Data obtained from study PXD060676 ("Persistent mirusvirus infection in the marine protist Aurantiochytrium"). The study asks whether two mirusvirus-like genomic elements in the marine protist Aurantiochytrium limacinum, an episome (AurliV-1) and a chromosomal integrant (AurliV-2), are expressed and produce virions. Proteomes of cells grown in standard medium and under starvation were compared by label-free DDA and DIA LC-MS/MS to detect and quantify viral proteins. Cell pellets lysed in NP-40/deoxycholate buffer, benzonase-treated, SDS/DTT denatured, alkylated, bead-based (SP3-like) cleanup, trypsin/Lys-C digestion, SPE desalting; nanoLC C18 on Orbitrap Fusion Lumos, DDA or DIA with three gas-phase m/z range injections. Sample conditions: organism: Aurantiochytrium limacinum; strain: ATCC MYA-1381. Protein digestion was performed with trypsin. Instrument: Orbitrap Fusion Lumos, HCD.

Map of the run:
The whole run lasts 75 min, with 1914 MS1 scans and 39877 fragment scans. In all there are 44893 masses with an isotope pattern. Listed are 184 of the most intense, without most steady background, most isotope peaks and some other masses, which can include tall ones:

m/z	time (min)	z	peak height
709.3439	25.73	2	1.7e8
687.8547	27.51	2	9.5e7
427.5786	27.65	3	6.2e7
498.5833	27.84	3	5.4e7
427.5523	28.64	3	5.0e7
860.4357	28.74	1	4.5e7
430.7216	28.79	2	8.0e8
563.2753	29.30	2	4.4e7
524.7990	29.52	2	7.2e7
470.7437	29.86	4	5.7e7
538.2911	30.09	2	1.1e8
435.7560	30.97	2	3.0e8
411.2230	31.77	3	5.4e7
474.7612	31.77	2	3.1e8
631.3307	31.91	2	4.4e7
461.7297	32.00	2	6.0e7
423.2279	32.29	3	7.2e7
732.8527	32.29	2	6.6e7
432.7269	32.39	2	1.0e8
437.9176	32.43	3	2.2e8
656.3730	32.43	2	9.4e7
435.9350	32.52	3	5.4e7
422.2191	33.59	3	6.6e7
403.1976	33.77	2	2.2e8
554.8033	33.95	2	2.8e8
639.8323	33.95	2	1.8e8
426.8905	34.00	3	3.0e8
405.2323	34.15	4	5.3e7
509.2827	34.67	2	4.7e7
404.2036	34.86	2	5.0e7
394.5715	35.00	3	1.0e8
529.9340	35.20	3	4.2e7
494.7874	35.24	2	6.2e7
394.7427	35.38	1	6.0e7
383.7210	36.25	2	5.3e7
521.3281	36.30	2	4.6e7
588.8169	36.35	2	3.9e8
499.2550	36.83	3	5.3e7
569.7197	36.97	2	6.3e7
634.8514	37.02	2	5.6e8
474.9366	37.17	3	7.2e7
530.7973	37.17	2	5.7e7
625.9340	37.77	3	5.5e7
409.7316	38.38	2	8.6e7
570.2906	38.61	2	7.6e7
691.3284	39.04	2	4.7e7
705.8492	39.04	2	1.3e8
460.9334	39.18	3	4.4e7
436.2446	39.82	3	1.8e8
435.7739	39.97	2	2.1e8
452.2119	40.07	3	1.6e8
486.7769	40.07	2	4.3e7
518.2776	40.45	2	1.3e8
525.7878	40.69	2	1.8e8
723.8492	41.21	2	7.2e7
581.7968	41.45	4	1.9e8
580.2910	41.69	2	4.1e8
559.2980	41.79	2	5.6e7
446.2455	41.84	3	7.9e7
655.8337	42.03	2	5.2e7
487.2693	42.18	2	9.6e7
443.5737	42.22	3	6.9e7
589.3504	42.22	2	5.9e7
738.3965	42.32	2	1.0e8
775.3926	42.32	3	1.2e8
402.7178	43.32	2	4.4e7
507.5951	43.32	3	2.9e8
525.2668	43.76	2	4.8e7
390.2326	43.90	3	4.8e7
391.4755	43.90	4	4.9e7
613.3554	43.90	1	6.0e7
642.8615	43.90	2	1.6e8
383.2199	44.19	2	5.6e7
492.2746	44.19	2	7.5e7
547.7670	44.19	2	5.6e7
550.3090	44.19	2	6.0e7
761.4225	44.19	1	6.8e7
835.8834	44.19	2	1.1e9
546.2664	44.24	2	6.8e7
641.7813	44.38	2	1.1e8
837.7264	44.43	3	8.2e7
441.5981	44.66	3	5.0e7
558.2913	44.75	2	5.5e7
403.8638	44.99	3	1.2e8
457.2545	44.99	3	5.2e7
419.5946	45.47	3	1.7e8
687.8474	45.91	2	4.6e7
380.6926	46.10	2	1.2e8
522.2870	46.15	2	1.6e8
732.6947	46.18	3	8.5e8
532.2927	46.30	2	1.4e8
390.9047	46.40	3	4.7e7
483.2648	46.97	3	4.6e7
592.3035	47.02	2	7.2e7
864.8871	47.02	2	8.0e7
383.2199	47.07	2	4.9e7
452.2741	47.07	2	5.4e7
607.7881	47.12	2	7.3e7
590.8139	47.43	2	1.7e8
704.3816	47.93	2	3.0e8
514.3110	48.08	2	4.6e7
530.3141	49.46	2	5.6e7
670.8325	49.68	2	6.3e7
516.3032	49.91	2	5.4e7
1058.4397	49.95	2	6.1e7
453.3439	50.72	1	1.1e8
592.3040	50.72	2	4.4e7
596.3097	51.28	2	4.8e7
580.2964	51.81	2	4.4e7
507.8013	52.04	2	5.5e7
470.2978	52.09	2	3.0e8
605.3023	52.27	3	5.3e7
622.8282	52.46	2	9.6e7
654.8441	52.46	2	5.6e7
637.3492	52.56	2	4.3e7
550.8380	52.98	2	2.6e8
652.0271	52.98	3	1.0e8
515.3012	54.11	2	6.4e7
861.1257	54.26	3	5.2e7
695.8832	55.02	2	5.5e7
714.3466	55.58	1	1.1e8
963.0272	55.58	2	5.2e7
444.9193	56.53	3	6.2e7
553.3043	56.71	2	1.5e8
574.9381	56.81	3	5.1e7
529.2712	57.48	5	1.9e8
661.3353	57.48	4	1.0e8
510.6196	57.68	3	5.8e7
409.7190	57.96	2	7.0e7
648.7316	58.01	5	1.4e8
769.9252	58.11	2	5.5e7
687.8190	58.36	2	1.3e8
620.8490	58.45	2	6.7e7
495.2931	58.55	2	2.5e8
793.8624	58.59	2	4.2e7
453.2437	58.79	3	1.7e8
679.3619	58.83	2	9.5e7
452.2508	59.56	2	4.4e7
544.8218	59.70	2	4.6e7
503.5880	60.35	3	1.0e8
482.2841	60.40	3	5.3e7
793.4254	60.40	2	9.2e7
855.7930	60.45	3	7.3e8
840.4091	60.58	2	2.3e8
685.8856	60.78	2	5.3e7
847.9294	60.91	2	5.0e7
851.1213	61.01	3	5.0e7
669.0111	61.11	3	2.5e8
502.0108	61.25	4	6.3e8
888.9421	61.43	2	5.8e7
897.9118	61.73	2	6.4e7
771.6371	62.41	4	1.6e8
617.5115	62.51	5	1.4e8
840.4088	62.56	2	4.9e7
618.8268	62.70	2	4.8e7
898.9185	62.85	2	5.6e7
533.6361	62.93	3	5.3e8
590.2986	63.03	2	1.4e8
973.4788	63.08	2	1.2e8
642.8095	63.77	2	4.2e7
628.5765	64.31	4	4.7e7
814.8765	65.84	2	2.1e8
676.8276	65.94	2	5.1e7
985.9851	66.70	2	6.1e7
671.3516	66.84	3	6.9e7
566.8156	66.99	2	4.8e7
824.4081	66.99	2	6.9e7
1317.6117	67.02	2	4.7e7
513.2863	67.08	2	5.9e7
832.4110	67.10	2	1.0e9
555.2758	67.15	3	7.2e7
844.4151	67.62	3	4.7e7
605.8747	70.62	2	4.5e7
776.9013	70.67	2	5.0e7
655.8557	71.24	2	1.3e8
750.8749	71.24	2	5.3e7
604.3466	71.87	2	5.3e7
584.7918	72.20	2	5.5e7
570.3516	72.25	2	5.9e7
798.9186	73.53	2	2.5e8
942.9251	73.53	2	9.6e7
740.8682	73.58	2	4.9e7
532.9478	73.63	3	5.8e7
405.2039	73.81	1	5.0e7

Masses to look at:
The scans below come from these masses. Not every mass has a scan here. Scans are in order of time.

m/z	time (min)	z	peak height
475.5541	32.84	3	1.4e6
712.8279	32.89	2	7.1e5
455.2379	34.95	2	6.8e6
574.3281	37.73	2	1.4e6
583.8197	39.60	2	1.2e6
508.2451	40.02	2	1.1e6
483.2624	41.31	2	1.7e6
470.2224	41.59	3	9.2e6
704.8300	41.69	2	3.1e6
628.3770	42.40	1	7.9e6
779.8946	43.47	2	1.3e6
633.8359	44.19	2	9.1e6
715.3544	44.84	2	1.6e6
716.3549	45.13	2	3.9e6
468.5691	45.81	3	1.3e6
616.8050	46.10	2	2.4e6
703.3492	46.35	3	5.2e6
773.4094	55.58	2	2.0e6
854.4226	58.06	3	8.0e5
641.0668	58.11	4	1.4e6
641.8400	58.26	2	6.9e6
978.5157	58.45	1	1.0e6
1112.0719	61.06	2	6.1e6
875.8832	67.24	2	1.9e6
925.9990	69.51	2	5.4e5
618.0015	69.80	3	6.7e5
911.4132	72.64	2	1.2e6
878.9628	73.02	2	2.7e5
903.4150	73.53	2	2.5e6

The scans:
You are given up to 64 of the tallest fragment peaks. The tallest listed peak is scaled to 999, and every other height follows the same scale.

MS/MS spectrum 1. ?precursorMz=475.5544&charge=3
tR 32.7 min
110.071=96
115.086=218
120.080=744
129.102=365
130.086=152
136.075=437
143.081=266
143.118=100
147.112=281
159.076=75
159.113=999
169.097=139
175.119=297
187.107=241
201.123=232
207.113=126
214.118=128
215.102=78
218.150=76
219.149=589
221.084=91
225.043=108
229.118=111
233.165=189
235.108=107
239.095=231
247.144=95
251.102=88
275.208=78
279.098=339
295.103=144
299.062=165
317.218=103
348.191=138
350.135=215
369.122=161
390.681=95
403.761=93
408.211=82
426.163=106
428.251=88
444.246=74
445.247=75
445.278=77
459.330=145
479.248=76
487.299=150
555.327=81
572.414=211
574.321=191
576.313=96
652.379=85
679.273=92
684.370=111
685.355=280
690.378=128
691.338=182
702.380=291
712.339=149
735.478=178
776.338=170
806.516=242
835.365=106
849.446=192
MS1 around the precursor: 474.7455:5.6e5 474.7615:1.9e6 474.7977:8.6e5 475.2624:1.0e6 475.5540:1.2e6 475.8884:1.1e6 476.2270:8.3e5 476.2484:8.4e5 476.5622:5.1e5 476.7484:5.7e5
What each peak is:
ion	m/z
y1+ +K	147.112
y3+ +SN	348.191
y7+	776.338
b2+ +SV	187.107
y1-H2O+	129.102
y1-NH3+	130.086
y7-CH4SO+	712.339
b2-H2O+	169.097
a2+	159.113
int(YDA)	350.135
immonium H	110.071
immonium Y	136.075
Sequences that fit:
  SVYDALGSHM[+15.9949]SNK [very likely]

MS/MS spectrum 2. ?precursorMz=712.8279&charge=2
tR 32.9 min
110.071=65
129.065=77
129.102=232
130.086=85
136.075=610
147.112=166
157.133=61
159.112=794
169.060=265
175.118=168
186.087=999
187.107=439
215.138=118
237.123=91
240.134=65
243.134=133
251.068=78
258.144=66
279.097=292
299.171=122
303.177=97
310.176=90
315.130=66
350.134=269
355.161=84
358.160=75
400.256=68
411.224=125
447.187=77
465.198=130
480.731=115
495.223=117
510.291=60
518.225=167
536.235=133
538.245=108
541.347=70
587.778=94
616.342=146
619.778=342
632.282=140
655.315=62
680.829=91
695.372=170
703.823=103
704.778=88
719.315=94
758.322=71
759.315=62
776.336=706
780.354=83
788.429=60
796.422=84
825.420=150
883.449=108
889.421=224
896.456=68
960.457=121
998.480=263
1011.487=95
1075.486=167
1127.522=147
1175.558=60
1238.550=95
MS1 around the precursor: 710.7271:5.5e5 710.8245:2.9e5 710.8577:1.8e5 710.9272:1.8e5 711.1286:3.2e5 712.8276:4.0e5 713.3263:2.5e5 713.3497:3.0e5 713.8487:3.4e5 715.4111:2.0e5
Same neutral mass as scan 1, in a different charge state and at about the same time. Recurring here: that scan's b2+, y1+ and y7+.
What each peak is:
ion	m/z
y1+ +K	147.112
y4+ +M[+15.9949]SN	495.223
y5+ +H	632.282
y6+ +S	719.315
y7+ +G	776.336
y8+ +L	889.421
y9+ +A	960.457
y9++	480.731
y10+ +D	1075.486
y10++	538.245
y11+ +Y	1238.550
y11++	619.778
b2+ +SV	187.107
b4+ +YD	465.198
b5+ +A	536.235
y1-H2O+	129.102
y1-NH3+	130.086
y6-CH4SO+	655.315
y7-H2O+	758.322
y7-NH3+	759.315
y8-CH4SO+	825.420
y9-CH4SO+	896.456
y10-CH4SO+	1011.487
y11-CH4SO++	587.778
b4-H2O+	447.187
b5-H2O+	518.225
a2+	159.112
precursor-CH4SO++	680.829
precursor-H2O++	703.823
int(LGS-H2O)	240.134
int(LGS)	258.144
int(YD)	279.097
int(YDA)	350.134
immonium H	110.071
immonium Y	136.075
Sequences that fit:
  SVYDALGSHM[+15.9949]SNK [near certain]

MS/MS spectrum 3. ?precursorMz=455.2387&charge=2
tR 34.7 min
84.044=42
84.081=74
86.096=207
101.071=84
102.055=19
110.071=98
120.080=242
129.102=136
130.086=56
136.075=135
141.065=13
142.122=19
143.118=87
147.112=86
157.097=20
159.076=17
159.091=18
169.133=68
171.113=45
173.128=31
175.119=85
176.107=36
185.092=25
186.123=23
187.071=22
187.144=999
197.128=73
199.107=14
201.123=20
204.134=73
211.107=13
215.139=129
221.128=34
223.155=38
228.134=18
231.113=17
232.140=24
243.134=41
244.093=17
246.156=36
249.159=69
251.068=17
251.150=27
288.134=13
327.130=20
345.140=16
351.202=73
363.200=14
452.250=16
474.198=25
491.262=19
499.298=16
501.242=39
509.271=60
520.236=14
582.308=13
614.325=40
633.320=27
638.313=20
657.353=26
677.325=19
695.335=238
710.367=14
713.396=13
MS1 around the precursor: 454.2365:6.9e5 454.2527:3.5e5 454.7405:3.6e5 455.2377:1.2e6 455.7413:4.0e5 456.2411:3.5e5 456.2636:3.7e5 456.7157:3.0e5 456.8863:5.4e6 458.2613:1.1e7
What each peak is:
ion	m/z
y1+ +K	147.112
y2+ +G	204.134
y3+ +F	351.202
y4+ +T	452.250
y5+ +G	509.271
y6+ +E	638.313
y7+ +G	695.335
b2+ +TL	215.139
y1-H2O+	129.102
y1-NH3+	130.086
y2-H2O+	186.123
y5-H2O+	491.262
y7-H2O+	677.325
b2-H2O+	197.128
a2+	187.144
int(GT-H2O)	141.065
int(LG-CO)	143.118
int(GT)	159.076
int(LG)	171.113
int(GE)	187.071
int(GEG)	244.093
int(GEGT)	345.140
immonium E-H2O	84.044
immonium K-NH3	84.081
immonium L/I	86.096
immonium E	102.055
immonium F	120.080
Sequences that fit:
  TLGEGTFGK [near certain]

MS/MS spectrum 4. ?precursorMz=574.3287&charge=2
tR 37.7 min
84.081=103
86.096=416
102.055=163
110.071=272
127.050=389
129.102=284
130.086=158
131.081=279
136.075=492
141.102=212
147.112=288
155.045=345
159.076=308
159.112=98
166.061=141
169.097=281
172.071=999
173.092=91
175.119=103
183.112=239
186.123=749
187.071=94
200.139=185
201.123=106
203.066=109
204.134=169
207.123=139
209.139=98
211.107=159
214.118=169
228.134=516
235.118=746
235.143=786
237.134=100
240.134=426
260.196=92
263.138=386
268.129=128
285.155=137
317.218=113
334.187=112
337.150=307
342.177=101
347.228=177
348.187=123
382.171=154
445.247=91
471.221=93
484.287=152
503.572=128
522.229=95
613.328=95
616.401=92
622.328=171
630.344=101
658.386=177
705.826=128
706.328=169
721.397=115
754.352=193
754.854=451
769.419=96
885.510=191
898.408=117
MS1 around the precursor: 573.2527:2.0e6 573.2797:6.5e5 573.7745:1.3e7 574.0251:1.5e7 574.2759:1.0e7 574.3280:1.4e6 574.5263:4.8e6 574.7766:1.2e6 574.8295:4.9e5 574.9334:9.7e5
What each peak is:
ion	m/z
y1+ +K	147.112
y2+ +G	204.134
y3+ +I	317.218
y7+	658.386
y9+ +VQ	885.510
b2+ +YV	263.138
y1-H2O+	129.102
y1-NH3+	130.086
y2-H2O+	186.123
y8-NH3+	769.419
a2+	235.143
int(AGV)	228.134
int(VQN)	342.177
immonium K-NH3	84.081
immonium L/I	86.096
immonium Y	136.075
Sequences that fit:
  YVVQNAGVIGK [very likely]

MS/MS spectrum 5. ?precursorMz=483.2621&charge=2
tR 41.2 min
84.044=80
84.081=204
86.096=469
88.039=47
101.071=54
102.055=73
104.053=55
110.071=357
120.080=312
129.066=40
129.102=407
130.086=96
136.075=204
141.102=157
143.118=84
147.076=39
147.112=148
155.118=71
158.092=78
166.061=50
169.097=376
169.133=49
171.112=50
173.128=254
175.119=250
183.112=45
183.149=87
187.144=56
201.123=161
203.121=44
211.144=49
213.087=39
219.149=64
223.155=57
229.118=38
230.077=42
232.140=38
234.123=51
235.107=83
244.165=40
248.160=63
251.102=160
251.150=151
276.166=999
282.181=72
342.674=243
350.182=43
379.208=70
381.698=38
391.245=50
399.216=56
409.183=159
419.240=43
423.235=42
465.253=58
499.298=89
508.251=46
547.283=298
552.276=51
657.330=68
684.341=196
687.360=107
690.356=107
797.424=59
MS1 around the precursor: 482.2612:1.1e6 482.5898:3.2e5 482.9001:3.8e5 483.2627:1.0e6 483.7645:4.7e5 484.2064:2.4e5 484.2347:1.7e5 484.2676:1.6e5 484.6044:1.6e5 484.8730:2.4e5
What each peak is:
ion	m/z
y1+ +R	175.119
y2+ +T	276.166
y5+ +GVD	547.283
y6+ +H	684.341
y6++	342.674
y7+ +L	797.424
y7++	399.216
b2+ +PA	169.097
b3+ +L	282.181
b4+ +H	419.240
b7+ +GVD	690.356
y1-NH3+	158.092
a2+	141.102
a4+	391.245
int(LH-CO)	223.155
int(LH)	251.150
int(ALHG)	379.208
int(HGVD)	409.183
immonium L/I	86.096
immonium D	88.039
immonium H	110.071
Sequences that fit:
  PALHGVDTR [very likely]

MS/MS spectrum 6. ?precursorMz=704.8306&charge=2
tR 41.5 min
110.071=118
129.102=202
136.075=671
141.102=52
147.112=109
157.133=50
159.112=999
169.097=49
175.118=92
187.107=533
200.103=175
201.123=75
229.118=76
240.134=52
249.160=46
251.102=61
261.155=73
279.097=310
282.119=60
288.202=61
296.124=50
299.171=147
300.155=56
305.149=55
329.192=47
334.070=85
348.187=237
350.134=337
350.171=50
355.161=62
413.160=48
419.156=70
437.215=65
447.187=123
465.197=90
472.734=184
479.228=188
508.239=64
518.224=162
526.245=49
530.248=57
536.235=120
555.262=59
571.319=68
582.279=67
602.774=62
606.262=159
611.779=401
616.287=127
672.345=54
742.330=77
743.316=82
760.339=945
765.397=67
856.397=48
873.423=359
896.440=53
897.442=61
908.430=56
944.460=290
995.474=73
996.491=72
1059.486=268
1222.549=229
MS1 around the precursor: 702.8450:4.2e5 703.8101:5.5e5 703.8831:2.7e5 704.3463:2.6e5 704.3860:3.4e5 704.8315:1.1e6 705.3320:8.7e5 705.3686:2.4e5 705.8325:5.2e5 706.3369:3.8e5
Relative to scan 2, this peptide measures about 15.99 Da lighter. Recurring here: that scan's b2+, b4+, b5+ and y1+. Shifted by that mass: scan 2's y4+ to 479.228, y5+ to 616.287, y7+ to 760.339, y8+ to 873.423, y9+ to 944.460.
What each peak is:
ion	m/z
y1+ +K	147.112
y2+ +N	261.155
y3+ +S	348.187
y4+ +M	479.228
y5+ +H	616.287
y7+ +GS	760.339
y8+ +L	873.423
y8++	437.215
y9+ +A	944.460
y9++	472.734
y10+ +D	1059.486
y10++	530.248
y11+ +Y	1222.549
y11++	611.779
b2+ +SV	187.107
b3+ +Y	350.171
b4+ +D	465.197
b5+ +A	536.235
y1-H2O+	129.102
y7-H2O+	742.330
y7-NH3+	743.316
y8-NH3+	856.397
y11-H2O++	602.774
b2-H2O+	169.097
b4-H2O+	447.187
b5-H2O+	518.224
a2+	159.112
a5+	508.239
int(YD-CO)	251.102
int(YD)	279.097
int(GSH)	282.119
int(DAL)	300.155
int(YDA)	350.134
int(GSHM)	413.160
immonium H	110.071
immonium Y	136.075
Sequences that fit:
  SVYDALGSHMSNK [near certain]

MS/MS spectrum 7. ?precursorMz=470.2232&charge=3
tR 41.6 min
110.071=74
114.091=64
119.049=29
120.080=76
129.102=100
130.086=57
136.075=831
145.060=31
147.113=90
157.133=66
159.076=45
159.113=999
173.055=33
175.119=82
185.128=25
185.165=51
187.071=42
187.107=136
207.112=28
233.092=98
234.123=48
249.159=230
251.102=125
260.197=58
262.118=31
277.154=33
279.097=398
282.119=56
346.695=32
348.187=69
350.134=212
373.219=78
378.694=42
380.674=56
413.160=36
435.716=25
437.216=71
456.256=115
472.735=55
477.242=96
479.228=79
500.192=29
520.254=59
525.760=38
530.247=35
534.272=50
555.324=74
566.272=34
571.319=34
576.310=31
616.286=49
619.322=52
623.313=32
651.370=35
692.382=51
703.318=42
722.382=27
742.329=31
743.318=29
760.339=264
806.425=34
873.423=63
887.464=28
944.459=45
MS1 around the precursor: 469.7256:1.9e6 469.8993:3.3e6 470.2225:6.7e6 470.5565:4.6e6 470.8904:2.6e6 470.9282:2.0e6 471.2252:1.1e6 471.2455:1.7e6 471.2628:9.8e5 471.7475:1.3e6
The same neutral mass as scan 6, in a different charge state and at about the same time. Shared peaks include scan 6's y4+, y5+, y7+, y8+, y8++, y9+, y9++ and y10++.
What each peak is:
ion	m/z
y1+ +K	147.113
y3+ +SN	348.187
y4+ +M	479.228
y5+ +H	616.286
y6+ +S	703.318
y7+ +G	760.339
y7++	380.674
y8+ +L	873.423
y8++	437.216
y9+ +A	944.459
y9++	472.735
y10++ +D	530.247
b2+ +SV	187.107
y1-H2O+	129.102
y1-NH3+	130.086
y7-H2O+	742.329
y7-NH3+	743.318
a2+	159.113
int(GS)	145.060
int(AL-CO)	157.133
int(DA-CO)	159.076
int(AL)	185.128
int(DA)	187.071
int(YD-CO)	251.102
int(YD)	279.097
int(GSH)	282.119
int(YDA)	350.134
int(GSHM)	413.160
immonium H	110.071
immonium Y	136.075
Sequences that fit:
  SVYDALGSHMSNK [near certain]

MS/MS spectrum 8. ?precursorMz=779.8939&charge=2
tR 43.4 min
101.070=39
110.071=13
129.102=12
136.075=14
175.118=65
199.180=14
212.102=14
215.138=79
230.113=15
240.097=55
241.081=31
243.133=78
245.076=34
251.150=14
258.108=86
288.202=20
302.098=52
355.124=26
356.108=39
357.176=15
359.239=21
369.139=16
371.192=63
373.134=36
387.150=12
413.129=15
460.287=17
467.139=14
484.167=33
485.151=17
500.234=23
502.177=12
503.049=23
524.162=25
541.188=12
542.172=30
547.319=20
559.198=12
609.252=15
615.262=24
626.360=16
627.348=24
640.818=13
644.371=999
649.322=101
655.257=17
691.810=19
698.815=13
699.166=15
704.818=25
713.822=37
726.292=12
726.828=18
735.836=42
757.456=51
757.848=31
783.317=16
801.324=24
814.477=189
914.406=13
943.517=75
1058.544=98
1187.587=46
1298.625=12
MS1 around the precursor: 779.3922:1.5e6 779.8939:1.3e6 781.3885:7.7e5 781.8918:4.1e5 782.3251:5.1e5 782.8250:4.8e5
What each peak is:
ion	m/z
y1+ +R	175.118
y2+ +I	288.202
y3+ +A	359.239
y4+ +T	460.287
y5+ +S	547.319
y6+ +P	644.371
y7+ +I	757.456
y8+ +G	814.477
y9+ +E	943.517
y10+ +D	1058.544
y11+ +E	1187.587
b2+ +LE	243.133
b3+ +Q	371.192
b4+ +E	500.234
b5+ +D	615.262
b7+ +EG	801.324
b8+ +I	914.406
y6-H2O+	626.360
y6-NH3+	627.348
y12-NH3+	1298.625
y12-H2O++	649.322
b6-H2O+	726.292
b7-H2O+	783.317
a2+	215.138
int(EQ-CO)	230.113
int(EQ-H2O)	240.097
int(ED)	245.076
int(EQ)	258.108
int(DEG)	302.098
int(QED-H2O)	355.124
int(PSTA)	357.176
int(EQE-H2O)	369.139
int(QED)	373.134
int(EQE)	387.150
int(EQED)	502.177
immonium Q	101.070
Sequences that fit:
  LEQEDEGIPSTAIR via the M+1 peak [near certain]

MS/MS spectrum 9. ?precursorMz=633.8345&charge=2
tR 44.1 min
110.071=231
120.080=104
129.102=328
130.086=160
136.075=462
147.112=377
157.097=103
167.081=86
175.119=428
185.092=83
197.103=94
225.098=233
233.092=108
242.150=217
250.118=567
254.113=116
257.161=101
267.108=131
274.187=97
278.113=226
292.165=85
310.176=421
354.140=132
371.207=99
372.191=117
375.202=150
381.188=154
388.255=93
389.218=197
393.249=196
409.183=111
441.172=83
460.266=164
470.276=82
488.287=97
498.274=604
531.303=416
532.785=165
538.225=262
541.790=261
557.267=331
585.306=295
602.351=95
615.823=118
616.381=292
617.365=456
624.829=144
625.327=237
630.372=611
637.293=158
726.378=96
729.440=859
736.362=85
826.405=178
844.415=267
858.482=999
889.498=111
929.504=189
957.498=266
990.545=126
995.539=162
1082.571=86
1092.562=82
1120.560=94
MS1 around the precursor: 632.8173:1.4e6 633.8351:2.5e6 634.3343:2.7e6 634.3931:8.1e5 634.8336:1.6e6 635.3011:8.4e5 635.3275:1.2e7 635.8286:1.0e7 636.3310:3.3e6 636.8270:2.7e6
What each peak is:
ion	m/z
y1+ +R	175.119
y2+ +V	274.187
y3+ +W	460.266
y4+ +A	531.303
y5+ +V	630.372
y6+ +V	729.440
y7+ +E	858.482
y8+ +H	995.539
y8++	498.274
y9+ +S	1082.571
y9++	541.790
y10++ +S	585.306
b2+ +PS	185.092
b4+ +SH	409.183
b5+ +E	538.225
b6+ +V	637.293
b7+ +V	736.362
y2-NH3+	257.161
y9-H2O++	532.785
b2-H2O+	167.081
b3-H2O+	254.113
a2+	157.097
a4+	381.188
precursor-H2O++	624.829
int(SH-CO)	197.103
int(SH)	225.098
int(HE)	267.108
int(SHE)	354.140
int(SSHE)	441.172
immonium H	110.071
Sequences that fit:
  PSSHEVVAWVR [near certain]

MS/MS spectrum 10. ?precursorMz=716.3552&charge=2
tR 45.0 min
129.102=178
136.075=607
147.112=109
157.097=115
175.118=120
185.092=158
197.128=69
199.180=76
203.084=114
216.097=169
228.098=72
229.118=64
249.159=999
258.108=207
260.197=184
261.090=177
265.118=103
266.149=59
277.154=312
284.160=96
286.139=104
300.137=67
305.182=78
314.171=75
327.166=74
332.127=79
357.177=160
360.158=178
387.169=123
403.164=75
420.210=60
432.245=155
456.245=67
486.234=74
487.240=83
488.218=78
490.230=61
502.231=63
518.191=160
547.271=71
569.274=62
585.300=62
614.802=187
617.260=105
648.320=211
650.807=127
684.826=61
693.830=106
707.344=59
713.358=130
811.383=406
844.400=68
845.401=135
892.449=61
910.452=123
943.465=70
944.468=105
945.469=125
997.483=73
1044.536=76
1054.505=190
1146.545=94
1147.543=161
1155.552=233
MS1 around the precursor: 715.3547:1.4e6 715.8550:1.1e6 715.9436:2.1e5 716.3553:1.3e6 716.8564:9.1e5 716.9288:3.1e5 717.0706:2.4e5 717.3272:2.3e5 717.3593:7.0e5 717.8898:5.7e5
What each peak is:
ion	m/z
y1+ +K	147.112
y3+ +TG	305.182
y4+ +D	420.210
y7+ +GHV	713.358
y7++	357.177
y8+ +M	844.400
y9+ +V	943.465
b2+ +SP	185.092
b3+ +V	284.160
b4+ +C	387.169
b5+ +V	486.234
b6+ +V	585.300
y1-H2O+	129.102
b3-H2O+	266.149
a2+	157.097
y8+ iso1	845.401
y9+ iso1	944.468
y9+ iso2	945.469
Sequences that fit:
  SPVCVVMGHVDTGK via the M+3 peak [near certain]

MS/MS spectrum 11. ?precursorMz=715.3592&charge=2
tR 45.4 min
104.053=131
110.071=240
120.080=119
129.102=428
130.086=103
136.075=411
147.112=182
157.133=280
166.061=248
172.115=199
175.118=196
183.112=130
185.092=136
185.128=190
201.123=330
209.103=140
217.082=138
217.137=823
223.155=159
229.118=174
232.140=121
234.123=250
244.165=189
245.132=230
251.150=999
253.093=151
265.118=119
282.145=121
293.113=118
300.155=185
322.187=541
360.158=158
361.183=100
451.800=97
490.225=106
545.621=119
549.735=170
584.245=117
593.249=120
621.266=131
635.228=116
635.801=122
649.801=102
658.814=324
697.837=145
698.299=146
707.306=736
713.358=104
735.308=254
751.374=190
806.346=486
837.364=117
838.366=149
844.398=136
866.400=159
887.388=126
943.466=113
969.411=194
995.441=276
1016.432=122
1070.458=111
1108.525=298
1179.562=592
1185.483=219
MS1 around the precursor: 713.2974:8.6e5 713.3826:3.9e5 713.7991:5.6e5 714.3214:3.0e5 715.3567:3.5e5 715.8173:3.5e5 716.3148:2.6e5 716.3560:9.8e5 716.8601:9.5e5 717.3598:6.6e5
What each peak is:
ion	m/z
y1+ +K	147.112
y7+	713.358
y8+ +M	844.398
y9+ +V	943.466
b2+ +SP	185.092
y1-H2O+	129.102
y1-NH3+	130.086
immonium M	104.053
immonium H	110.071
Sequences that fit:
  SPVCVVMGHVDTGK via the M+1 peak [toss-up]
  HLALM[+15.9949]DPSSSLSR [long shot]
More than one sequence is compatible with the scan.

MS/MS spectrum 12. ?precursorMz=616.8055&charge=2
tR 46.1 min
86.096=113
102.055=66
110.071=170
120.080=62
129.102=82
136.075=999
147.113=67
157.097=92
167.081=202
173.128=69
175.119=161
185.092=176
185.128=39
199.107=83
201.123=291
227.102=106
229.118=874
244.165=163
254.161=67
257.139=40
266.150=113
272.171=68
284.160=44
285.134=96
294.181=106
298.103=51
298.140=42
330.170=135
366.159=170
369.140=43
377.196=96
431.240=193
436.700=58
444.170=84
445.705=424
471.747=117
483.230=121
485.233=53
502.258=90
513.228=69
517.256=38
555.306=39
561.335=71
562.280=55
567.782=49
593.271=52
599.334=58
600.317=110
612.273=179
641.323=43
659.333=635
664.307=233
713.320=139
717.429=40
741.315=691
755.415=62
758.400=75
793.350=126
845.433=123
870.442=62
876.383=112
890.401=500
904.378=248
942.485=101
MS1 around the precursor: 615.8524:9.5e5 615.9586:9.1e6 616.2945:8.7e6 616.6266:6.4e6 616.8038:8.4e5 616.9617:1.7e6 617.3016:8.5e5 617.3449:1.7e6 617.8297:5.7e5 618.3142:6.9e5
What each peak is:
ion	m/z
y1+ +R	175.119
y3+ +MA	377.196
y5+ +TD	593.271
y6+ +A	664.307
y7+ +E	793.350
y8+ +P	890.401
y8++	445.705
b2+ +VE	229.118
y8-H2O++	436.700
a2+	201.123
int(PEA)	298.140
immonium L/I	86.096
immonium E	102.055
Sequences that fit:
  VEIPEATDMAR via the M+1 peak [near certain]

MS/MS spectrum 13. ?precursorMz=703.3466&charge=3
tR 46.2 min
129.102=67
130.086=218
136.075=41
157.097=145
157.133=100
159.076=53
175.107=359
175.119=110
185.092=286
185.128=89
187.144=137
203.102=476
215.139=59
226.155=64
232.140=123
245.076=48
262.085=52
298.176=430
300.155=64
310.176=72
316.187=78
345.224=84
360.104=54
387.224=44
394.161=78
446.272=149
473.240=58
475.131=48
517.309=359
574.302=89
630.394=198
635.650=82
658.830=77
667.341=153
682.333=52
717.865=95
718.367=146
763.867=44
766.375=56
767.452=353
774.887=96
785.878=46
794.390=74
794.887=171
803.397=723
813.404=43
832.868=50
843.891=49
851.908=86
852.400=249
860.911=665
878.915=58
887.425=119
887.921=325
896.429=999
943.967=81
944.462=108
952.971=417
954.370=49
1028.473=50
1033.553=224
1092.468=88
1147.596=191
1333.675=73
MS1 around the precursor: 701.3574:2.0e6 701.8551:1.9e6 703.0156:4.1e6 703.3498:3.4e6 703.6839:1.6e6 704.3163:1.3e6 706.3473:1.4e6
What each peak is:
ion	m/z
y1+ +R	175.119
y2+ +G	232.140
y3+ +L	345.224
y4+ +T	446.272
y5+ +A	517.309
y6+ +I	630.394
y7+ +H	767.452
y9+ +HE	1033.553
y10+ +N	1147.596
y10++	574.302
y11+ +W	1333.675
y11++	667.341
y12++ +T	717.865
y13++ +N	774.887
y14++ +G	803.397
y15++ +D	860.911
y16++ +A	896.429
y17++ +I	952.971
y17+++	635.650
b2+ +TT	203.102
b3+ +I	316.187
b4+ +A	387.224
y11-NH3++	658.830
y13-NH3++	766.375
y14-H2O++	794.390
y14-NH3++	794.887
y15-H2O++	851.908
y15-NH3++	852.400
y16-H2O++	887.425
y16-NH3++	887.921
y17-H2O++	943.967
y17-NH3++	944.462
b2-H2O+	185.092
b3-H2O+	298.176
a2+	175.107
int(IA-CO)	157.133
int(IA)	185.128
int(TI-CO)	187.144
int(TI)	215.139
int(IAD)	300.155
y12++ iso1	718.367
Sequences that fit:
  TTIADGNTWNHEHIATLGR via the M+1 peak [near certain]

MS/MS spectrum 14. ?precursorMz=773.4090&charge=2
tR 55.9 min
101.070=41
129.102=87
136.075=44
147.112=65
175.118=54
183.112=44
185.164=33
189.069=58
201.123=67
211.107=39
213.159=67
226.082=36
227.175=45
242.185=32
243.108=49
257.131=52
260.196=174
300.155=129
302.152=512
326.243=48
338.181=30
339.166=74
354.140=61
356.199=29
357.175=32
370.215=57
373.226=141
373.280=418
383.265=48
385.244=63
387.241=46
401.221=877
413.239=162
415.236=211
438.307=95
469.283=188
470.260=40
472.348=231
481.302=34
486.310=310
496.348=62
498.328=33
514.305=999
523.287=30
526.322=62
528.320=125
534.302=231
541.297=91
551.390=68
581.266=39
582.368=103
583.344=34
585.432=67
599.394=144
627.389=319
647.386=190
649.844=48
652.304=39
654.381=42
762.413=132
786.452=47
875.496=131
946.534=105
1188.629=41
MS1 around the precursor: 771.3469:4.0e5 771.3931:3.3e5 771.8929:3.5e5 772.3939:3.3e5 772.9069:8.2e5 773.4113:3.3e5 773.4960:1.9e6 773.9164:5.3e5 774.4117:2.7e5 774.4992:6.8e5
What each peak is:
ion	m/z
y1+ +R	175.118
y2+ +Y	338.181
y4+ +PV	534.302
y5+ +L	647.386
y6+ +D	762.413
y7+ +L	875.496
y8+ +A	946.534
y10+ +NQ	1188.629
b3+ +EVQ	357.175
y11-H2O++	649.844
b2-H2O+	211.107
b3-H2O+	339.166
b5-H2O+	581.266
b6-H2O+	652.304
a2+	201.123
immonium Q	101.070
immonium Y	136.075
Sequences that fit:
  EVQNQALDLPVYR via the M+1 peak [near certain]

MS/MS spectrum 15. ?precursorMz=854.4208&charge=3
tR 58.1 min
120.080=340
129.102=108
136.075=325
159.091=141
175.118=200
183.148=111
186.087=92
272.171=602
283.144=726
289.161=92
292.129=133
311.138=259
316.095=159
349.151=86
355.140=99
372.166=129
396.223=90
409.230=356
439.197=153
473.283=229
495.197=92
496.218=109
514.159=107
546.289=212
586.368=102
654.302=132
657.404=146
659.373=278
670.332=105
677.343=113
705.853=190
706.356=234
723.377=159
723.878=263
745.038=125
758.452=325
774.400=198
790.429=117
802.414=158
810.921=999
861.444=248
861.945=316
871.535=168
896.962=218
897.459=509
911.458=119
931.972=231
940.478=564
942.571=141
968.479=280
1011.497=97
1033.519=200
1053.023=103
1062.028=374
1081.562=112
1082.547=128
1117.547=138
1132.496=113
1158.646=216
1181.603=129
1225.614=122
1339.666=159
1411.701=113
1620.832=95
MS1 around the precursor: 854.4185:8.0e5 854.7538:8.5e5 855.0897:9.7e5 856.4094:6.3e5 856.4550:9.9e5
What each peak is:
ion	m/z
y1+ +R	175.118
y2+ +P	272.171
y3+ +H	409.230
y4+ +H	546.289
y5+ +I	659.373
y6+ +D	774.400
y7+ +H	911.458
y8+ +G	968.479
y9+ +L	1081.562
y11+ +GS	1225.614
y12+ +N	1339.666
y12++	670.332
y13++ +A	705.853
y15+ +PI	1620.832
y15++	810.921
y16++ +T	861.444
y17++ +A	896.962
y18++ +S	940.478
y19++ +W	1033.519
y20++ +G	1062.028
b2+ +FY	311.138
b3+ +Q	439.197
b4+ +G	496.218
y15-NH3++	802.414
y18-NH3++	931.972
y20-H2O++	1053.023
y21-NH3++	1117.547
a2+	283.144
int(QG)	186.087
int(YQ)	292.129
int(YQG)	349.151
int(QGW)	372.166
int(PIAN)	396.223
immonium F	120.080
immonium Y	136.075
immonium W	159.091
y13++ iso1	706.356
y16++ iso1	861.945
Sequences that fit:
  FYQGWSATPIANGSLGHDIHHPR [near certain]

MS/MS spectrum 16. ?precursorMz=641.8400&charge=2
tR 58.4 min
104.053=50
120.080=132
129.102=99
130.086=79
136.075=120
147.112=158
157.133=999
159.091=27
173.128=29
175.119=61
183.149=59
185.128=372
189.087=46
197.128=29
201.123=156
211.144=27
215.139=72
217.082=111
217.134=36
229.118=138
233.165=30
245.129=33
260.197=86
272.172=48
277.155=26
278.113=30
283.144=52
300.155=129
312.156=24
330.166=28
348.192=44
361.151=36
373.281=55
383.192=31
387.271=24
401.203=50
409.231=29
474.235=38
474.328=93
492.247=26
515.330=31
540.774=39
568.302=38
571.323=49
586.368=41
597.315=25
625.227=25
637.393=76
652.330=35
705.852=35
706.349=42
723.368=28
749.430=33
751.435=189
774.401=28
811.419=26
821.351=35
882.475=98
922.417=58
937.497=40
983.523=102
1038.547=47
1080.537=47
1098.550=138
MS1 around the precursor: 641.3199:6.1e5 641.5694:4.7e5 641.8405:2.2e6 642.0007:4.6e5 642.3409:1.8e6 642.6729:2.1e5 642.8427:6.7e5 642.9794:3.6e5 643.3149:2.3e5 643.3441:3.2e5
What each peak is:
ion	m/z
y1+ +K	147.112
y2+ +I	260.197
y3+ +L	373.281
y4+ +T	474.328
y5+ +Y	637.393
y6+ +N	751.435
y7+ +M	882.475
y8+ +T	983.523
y9+ +D	1098.550
b2+ +AL	185.128
b3+ +D	300.155
b4+ +T	401.203
y1-H2O+	129.102
y1-NH3+	130.086
y9-H2O+	1080.537
y9-H2O++	540.774
y10-H2O++	597.315
b4-H2O+	383.192
a2+	157.133
int(DT-CO)	189.087
int(TL-H2O)	197.128
int(LD-CO)	201.123
int(TL)	215.139
int(DT)	217.082
int(LD)	229.118
int(NY)	278.113
int(LDT-H2O)	312.156
int(LDT)	330.166
int(NYTL)	492.247
immonium M	104.053
immonium Y	136.075
Sequences that fit:
  ALDTMNYTLIK [near certain]

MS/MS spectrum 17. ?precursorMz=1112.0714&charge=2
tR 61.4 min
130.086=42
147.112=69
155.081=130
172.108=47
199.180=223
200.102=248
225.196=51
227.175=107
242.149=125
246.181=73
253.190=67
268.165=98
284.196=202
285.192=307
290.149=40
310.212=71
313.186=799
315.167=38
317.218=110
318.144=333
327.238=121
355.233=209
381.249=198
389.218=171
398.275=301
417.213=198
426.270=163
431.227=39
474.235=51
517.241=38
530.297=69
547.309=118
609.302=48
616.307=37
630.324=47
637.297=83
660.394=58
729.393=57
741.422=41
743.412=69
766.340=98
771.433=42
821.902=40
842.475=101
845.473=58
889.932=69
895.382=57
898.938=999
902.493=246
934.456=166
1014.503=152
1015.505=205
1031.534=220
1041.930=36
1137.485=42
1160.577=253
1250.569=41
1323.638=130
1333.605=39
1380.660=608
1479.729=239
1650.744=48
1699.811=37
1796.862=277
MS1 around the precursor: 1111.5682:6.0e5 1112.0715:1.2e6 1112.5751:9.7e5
What each peak is:
ion	m/z
y1+ +K	147.112
y2+ +V	246.181
y3+ +A	317.218
y5+ +TE	547.309
y6+ +L	660.394
y8+ +GQ	845.473
y9+ +G	902.493
y10+ +E	1031.534
y11+ +E	1160.577
y12+ +Y	1323.638
y13+ +G	1380.660
y14+ +V	1479.729
y15++ +Y	821.902
y16+ +G	1699.811
y17+ +P	1796.862
y17++	898.938
y18++ +A	934.456
b2+ +LI	227.175
b3+ +G	284.196
b4+ +A	355.233
b5+ +A	426.270
b8+ +PGY	743.412
b9+ +V	842.475
y1-NH3+	130.086
y10-NH3+	1014.503
y17-H2O++	889.932
a2+	199.180
a4+	327.238
a5+	398.275
int(PG)	155.081
int(GAA)	200.102
int(QL)	242.149
int(IGAA)	313.186
int(PGY)	318.144
int(PGYV)	417.213
int(PGYVG)	474.235
int(PGYVGY)	637.297
y10-NH3+ iso1	1015.505
Sequences that fit:
  LIGAAPGYVGYEEGGQLTEAVK via the M+1 peak [near certain]

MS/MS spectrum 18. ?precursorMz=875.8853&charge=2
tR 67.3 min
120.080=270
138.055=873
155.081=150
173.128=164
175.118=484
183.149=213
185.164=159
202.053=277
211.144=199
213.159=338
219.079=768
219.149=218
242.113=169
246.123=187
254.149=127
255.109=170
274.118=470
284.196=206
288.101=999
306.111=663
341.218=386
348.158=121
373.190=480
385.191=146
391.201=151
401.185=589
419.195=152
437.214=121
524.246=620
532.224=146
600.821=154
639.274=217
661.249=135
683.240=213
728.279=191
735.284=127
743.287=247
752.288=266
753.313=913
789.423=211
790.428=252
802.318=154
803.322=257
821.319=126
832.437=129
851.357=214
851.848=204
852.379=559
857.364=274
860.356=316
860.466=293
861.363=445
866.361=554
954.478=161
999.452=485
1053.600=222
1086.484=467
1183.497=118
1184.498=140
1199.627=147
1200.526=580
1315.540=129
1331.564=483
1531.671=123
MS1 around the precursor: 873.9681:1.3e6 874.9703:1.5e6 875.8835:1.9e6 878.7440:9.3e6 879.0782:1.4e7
What each peak is:
ion	m/z
y1+ +R	175.118
y3+ +FD	437.214
y4+ +S	524.246
y5+ +D	639.274
y6+ +N	753.313
y7+ +V	852.379
y8+ +F	999.452
y9+ +S	1086.484
y10+ +N	1200.526
y11+ +M	1331.564
y13+ +SI	1531.671
b2+ +AM[+15.9949]	219.079
b3+ +S	306.111
b4+ +I	419.195
y10-NH3+	1183.497
b2-CH4SO+	155.081
b3-CH4SO+	242.113
b3-H2O+	288.101
b4-H2O+	401.185
b5-H2O+	532.224
a4+	391.201
int(M[+15.9949]SI)	348.158
immonium F	120.080
y10-NH3+ iso1	1184.498
Sequences that fit:
  AM[+15.9949]SIMNSFVNDSFDR via the M+1 peak [near certain]

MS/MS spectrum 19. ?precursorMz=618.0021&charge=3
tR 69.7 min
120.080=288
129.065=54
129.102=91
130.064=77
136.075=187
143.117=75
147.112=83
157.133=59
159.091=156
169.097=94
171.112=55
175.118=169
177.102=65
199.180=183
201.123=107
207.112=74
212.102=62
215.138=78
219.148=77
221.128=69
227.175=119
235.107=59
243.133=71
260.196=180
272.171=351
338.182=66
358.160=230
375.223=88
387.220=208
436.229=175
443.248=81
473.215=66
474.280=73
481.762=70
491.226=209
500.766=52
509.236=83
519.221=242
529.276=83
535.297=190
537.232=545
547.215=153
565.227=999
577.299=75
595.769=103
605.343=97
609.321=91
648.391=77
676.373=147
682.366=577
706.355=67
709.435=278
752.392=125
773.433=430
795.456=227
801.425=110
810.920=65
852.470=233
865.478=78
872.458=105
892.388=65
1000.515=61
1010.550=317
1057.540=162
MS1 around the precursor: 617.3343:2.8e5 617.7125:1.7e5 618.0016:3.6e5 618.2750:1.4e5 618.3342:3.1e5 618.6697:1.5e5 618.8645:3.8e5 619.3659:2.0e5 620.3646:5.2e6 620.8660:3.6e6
What each peak is:
ion	m/z
y1+ +R	175.118
y5+	605.343
y6+ +A	676.373
y7+ +P	773.433
y7++	387.220
b2+ +YA	235.107
y7-CH4SO+	709.435
a2+	207.112
immonium Y	136.075
Sequences that fit:
  YATASALAASAVPALVM[+15.9949]AR via the M+2 peak [likely]

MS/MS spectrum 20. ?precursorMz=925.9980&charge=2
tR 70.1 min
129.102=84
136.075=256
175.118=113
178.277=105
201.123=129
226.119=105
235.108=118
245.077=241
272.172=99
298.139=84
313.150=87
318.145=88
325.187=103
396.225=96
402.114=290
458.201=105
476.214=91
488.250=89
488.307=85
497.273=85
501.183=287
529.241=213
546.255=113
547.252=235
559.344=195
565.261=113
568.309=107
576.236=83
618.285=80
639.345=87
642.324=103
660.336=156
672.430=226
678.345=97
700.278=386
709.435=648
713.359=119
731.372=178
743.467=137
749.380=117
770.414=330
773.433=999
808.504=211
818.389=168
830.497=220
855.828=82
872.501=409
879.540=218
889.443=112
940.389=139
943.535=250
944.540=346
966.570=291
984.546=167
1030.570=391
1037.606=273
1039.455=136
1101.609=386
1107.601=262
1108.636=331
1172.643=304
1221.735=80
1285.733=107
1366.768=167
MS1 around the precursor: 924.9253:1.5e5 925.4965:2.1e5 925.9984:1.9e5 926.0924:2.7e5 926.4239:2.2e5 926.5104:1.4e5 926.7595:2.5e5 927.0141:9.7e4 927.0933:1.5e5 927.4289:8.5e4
What each peak is:
ion	m/z
y1+ +R	175.118
y7+	773.433
y8+ +V	872.501
y9+ +A	943.535
y10+ +S	1030.570
y11+ +A	1101.609
y12+ +A	1172.643
y13+ +L	1285.733
b2+ +YA	235.108
b6+	565.261
b7+ +L	678.345
b8+ +A	749.380
y7-CH4SO+	709.435
y8-CH4SO+	808.504
y9-CH4SO+	879.540
y10-CH4SO+	966.570
y11-CH4SO+	1037.606
y13-CH4SO+	1221.735
b3-H2O+	318.145
b5-H2O+	476.214
b6-H2O+	547.252
b7-H2O+	660.336
b8-H2O+	731.372
b10-H2O+	889.443
immonium Y	136.075
y9+ iso1	944.540
Sequences that fit:
  YATASALAASAVPALVM[+15.9949]AR via the M+1 peak [near certain]

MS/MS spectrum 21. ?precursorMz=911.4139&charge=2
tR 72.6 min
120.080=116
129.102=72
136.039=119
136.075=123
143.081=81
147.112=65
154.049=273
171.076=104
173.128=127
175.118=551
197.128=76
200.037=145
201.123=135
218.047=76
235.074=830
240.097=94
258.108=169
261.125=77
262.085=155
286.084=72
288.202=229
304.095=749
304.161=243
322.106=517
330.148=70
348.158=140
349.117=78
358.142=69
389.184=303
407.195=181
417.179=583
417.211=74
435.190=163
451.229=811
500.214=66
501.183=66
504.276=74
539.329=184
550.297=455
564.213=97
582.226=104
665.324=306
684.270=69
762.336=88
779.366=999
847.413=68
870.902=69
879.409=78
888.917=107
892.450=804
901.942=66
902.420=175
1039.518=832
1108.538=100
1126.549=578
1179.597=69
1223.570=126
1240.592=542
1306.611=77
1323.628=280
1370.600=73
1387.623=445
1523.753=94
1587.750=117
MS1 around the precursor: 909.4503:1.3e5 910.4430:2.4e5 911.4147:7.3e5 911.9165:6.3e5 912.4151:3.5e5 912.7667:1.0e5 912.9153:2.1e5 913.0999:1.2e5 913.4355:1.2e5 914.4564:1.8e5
What each peak is:
ion	m/z
y1+ +R	175.118
y2+ +E	304.161
y3+ +F	451.229
y4+ +V	550.297
y5+ +D	665.324
y6+ +N	779.366
y7+ +I	892.450
y8+ +F	1039.518
y9+ +S	1126.549
y10+ +N	1240.592
y11+ +M[+15.9949]	1387.623
y13+ +SI	1587.750
b2+ +SM[+15.9949]	235.074
b3+ +S	322.106
b4+ +I	435.190
b5+ +M[+15.9949]	582.226
y6-NH3+	762.336
y9-H2O+	1108.538
y10-NH3+	1223.570
y11-CH4SO+	1323.628
y11-NH3+	1370.600
y13-CH4SO+	1523.753
b2-CH4SO+	171.076
b3-CH4SO+	258.108
b3-H2O+	304.095
b4-H2O+	417.179
b5-H2O+	564.213
a4+	407.195
precursor-CH4SO++	879.409
int(SI-CO)	173.128
int(SI)	201.123
int(IM[+15.9949])	261.125
int(M[+15.9949]N)	262.085
int(M[+15.9949]SI-H2O)	330.148
int(M[+15.9949]SI)	348.158
int(M[+15.9949]NS)	349.117
immonium F	120.080
Sequences that fit:
  SM[+15.9949]SIM[+15.9949]NSFINDVFER [near certain]

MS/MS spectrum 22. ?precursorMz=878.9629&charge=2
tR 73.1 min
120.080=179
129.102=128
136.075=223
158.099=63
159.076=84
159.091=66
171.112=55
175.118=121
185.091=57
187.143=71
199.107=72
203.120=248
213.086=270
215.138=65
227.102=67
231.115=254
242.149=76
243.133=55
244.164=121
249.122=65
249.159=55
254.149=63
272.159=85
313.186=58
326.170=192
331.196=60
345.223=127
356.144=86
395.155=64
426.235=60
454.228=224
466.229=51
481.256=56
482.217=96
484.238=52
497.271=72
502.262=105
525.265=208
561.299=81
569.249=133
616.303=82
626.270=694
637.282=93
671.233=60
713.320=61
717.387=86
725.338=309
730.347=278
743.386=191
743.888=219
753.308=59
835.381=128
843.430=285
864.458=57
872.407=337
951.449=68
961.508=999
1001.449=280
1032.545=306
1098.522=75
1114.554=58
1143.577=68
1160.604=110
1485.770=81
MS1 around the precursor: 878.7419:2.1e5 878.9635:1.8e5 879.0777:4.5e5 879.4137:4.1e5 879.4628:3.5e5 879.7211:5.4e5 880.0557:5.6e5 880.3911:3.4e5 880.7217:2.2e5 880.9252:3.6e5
What each peak is: -
Sequences that fit: unassigned

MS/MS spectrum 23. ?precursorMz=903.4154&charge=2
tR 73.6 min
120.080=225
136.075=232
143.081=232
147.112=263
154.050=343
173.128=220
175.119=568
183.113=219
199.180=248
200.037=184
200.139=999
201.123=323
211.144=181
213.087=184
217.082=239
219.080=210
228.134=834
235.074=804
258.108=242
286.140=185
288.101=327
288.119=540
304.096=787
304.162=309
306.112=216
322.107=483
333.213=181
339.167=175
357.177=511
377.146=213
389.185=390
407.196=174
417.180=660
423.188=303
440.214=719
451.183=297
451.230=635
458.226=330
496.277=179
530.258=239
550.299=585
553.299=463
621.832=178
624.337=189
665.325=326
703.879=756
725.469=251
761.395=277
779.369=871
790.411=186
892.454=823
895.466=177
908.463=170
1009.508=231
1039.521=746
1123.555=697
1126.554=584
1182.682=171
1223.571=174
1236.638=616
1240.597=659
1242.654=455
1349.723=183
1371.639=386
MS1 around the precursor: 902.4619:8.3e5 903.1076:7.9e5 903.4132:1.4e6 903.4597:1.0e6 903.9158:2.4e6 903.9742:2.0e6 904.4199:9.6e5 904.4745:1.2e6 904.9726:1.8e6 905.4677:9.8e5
Against scan 21, this peptide measures about 16.00 Da lighter. Shared peaks include that scan's y3+, y4+, y5+, y6+, y7+, y8+, y9+ and y10+. Moved by the same mass: that scan's y11+ to 1371.639.
What each peak is:
ion	m/z
y1+ +R	175.119
y2+ +E	304.162
y3+ +F	451.230
y4+ +V	550.299
y5+ +D	665.325
y6+ +N	779.369
y7+ +I	892.454
y8+ +F	1039.521
y9+ +S	1126.554
y10+ +N	1240.597
y11+ +M	1371.639
b2+ +SM[+15.9949]	235.074
b3+ +S	322.107
y10-NH3+	1223.571
b3-CH4SO+	258.108
b3-H2O+	304.096
b4-H2O+	417.180
immonium F	120.080
Sequences that fit:
  SM[+15.9949]SIMNSFINDVFER [near certain]

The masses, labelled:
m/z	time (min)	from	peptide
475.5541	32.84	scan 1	SVYDALGSHM[+15.9949]SNK
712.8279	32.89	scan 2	SVYDALGSHM[+15.9949]SNK
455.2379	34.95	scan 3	TLGEGTFGK
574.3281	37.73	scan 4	YVVQNAGVIGK
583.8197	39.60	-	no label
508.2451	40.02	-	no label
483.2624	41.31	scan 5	PALHGVDTR
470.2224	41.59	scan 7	SVYDALGSHMSNK
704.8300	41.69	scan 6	SVYDALGSHMSNK
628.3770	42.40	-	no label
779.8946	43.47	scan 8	LEQEDEGIPSTAIR via the M+1 peak
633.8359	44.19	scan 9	PSSHEVVAWVR
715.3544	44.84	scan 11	SPVCVVMGHVDTGK via the M+1 peak (uncertain)
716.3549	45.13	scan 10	SPVCVVMGHVDTGK via the M+3 peak
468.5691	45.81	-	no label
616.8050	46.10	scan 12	VEIPEATDMAR via the M+1 peak
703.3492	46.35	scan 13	TTIADGNTWNHEHIATLGR via the M+1 peak
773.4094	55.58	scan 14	EVQNQALDLPVYR via the M+1 peak
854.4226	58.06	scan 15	FYQGWSATPIANGSLGHDIHHPR
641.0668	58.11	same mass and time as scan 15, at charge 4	FYQGWSATPIANGSLGHDIHHPR
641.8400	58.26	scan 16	ALDTMNYTLIK
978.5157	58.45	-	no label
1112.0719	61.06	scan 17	LIGAAPGYVGYEEGGQLTEAVK via the M+1 peak
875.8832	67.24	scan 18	AM[+15.9949]SIMNSFVNDSFDR via the M+1 peak
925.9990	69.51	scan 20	YATASALAASAVPALVM[+15.9949]AR via the M+1 peak
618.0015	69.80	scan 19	YATASALAASAVPALVM[+15.9949]AR via the M+2 peak (uncertain)
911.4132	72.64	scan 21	SM[+15.9949]SIM[+15.9949]NSFINDVFER
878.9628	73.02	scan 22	no label
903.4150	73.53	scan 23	SM[+15.9949]SIMNSFINDVFER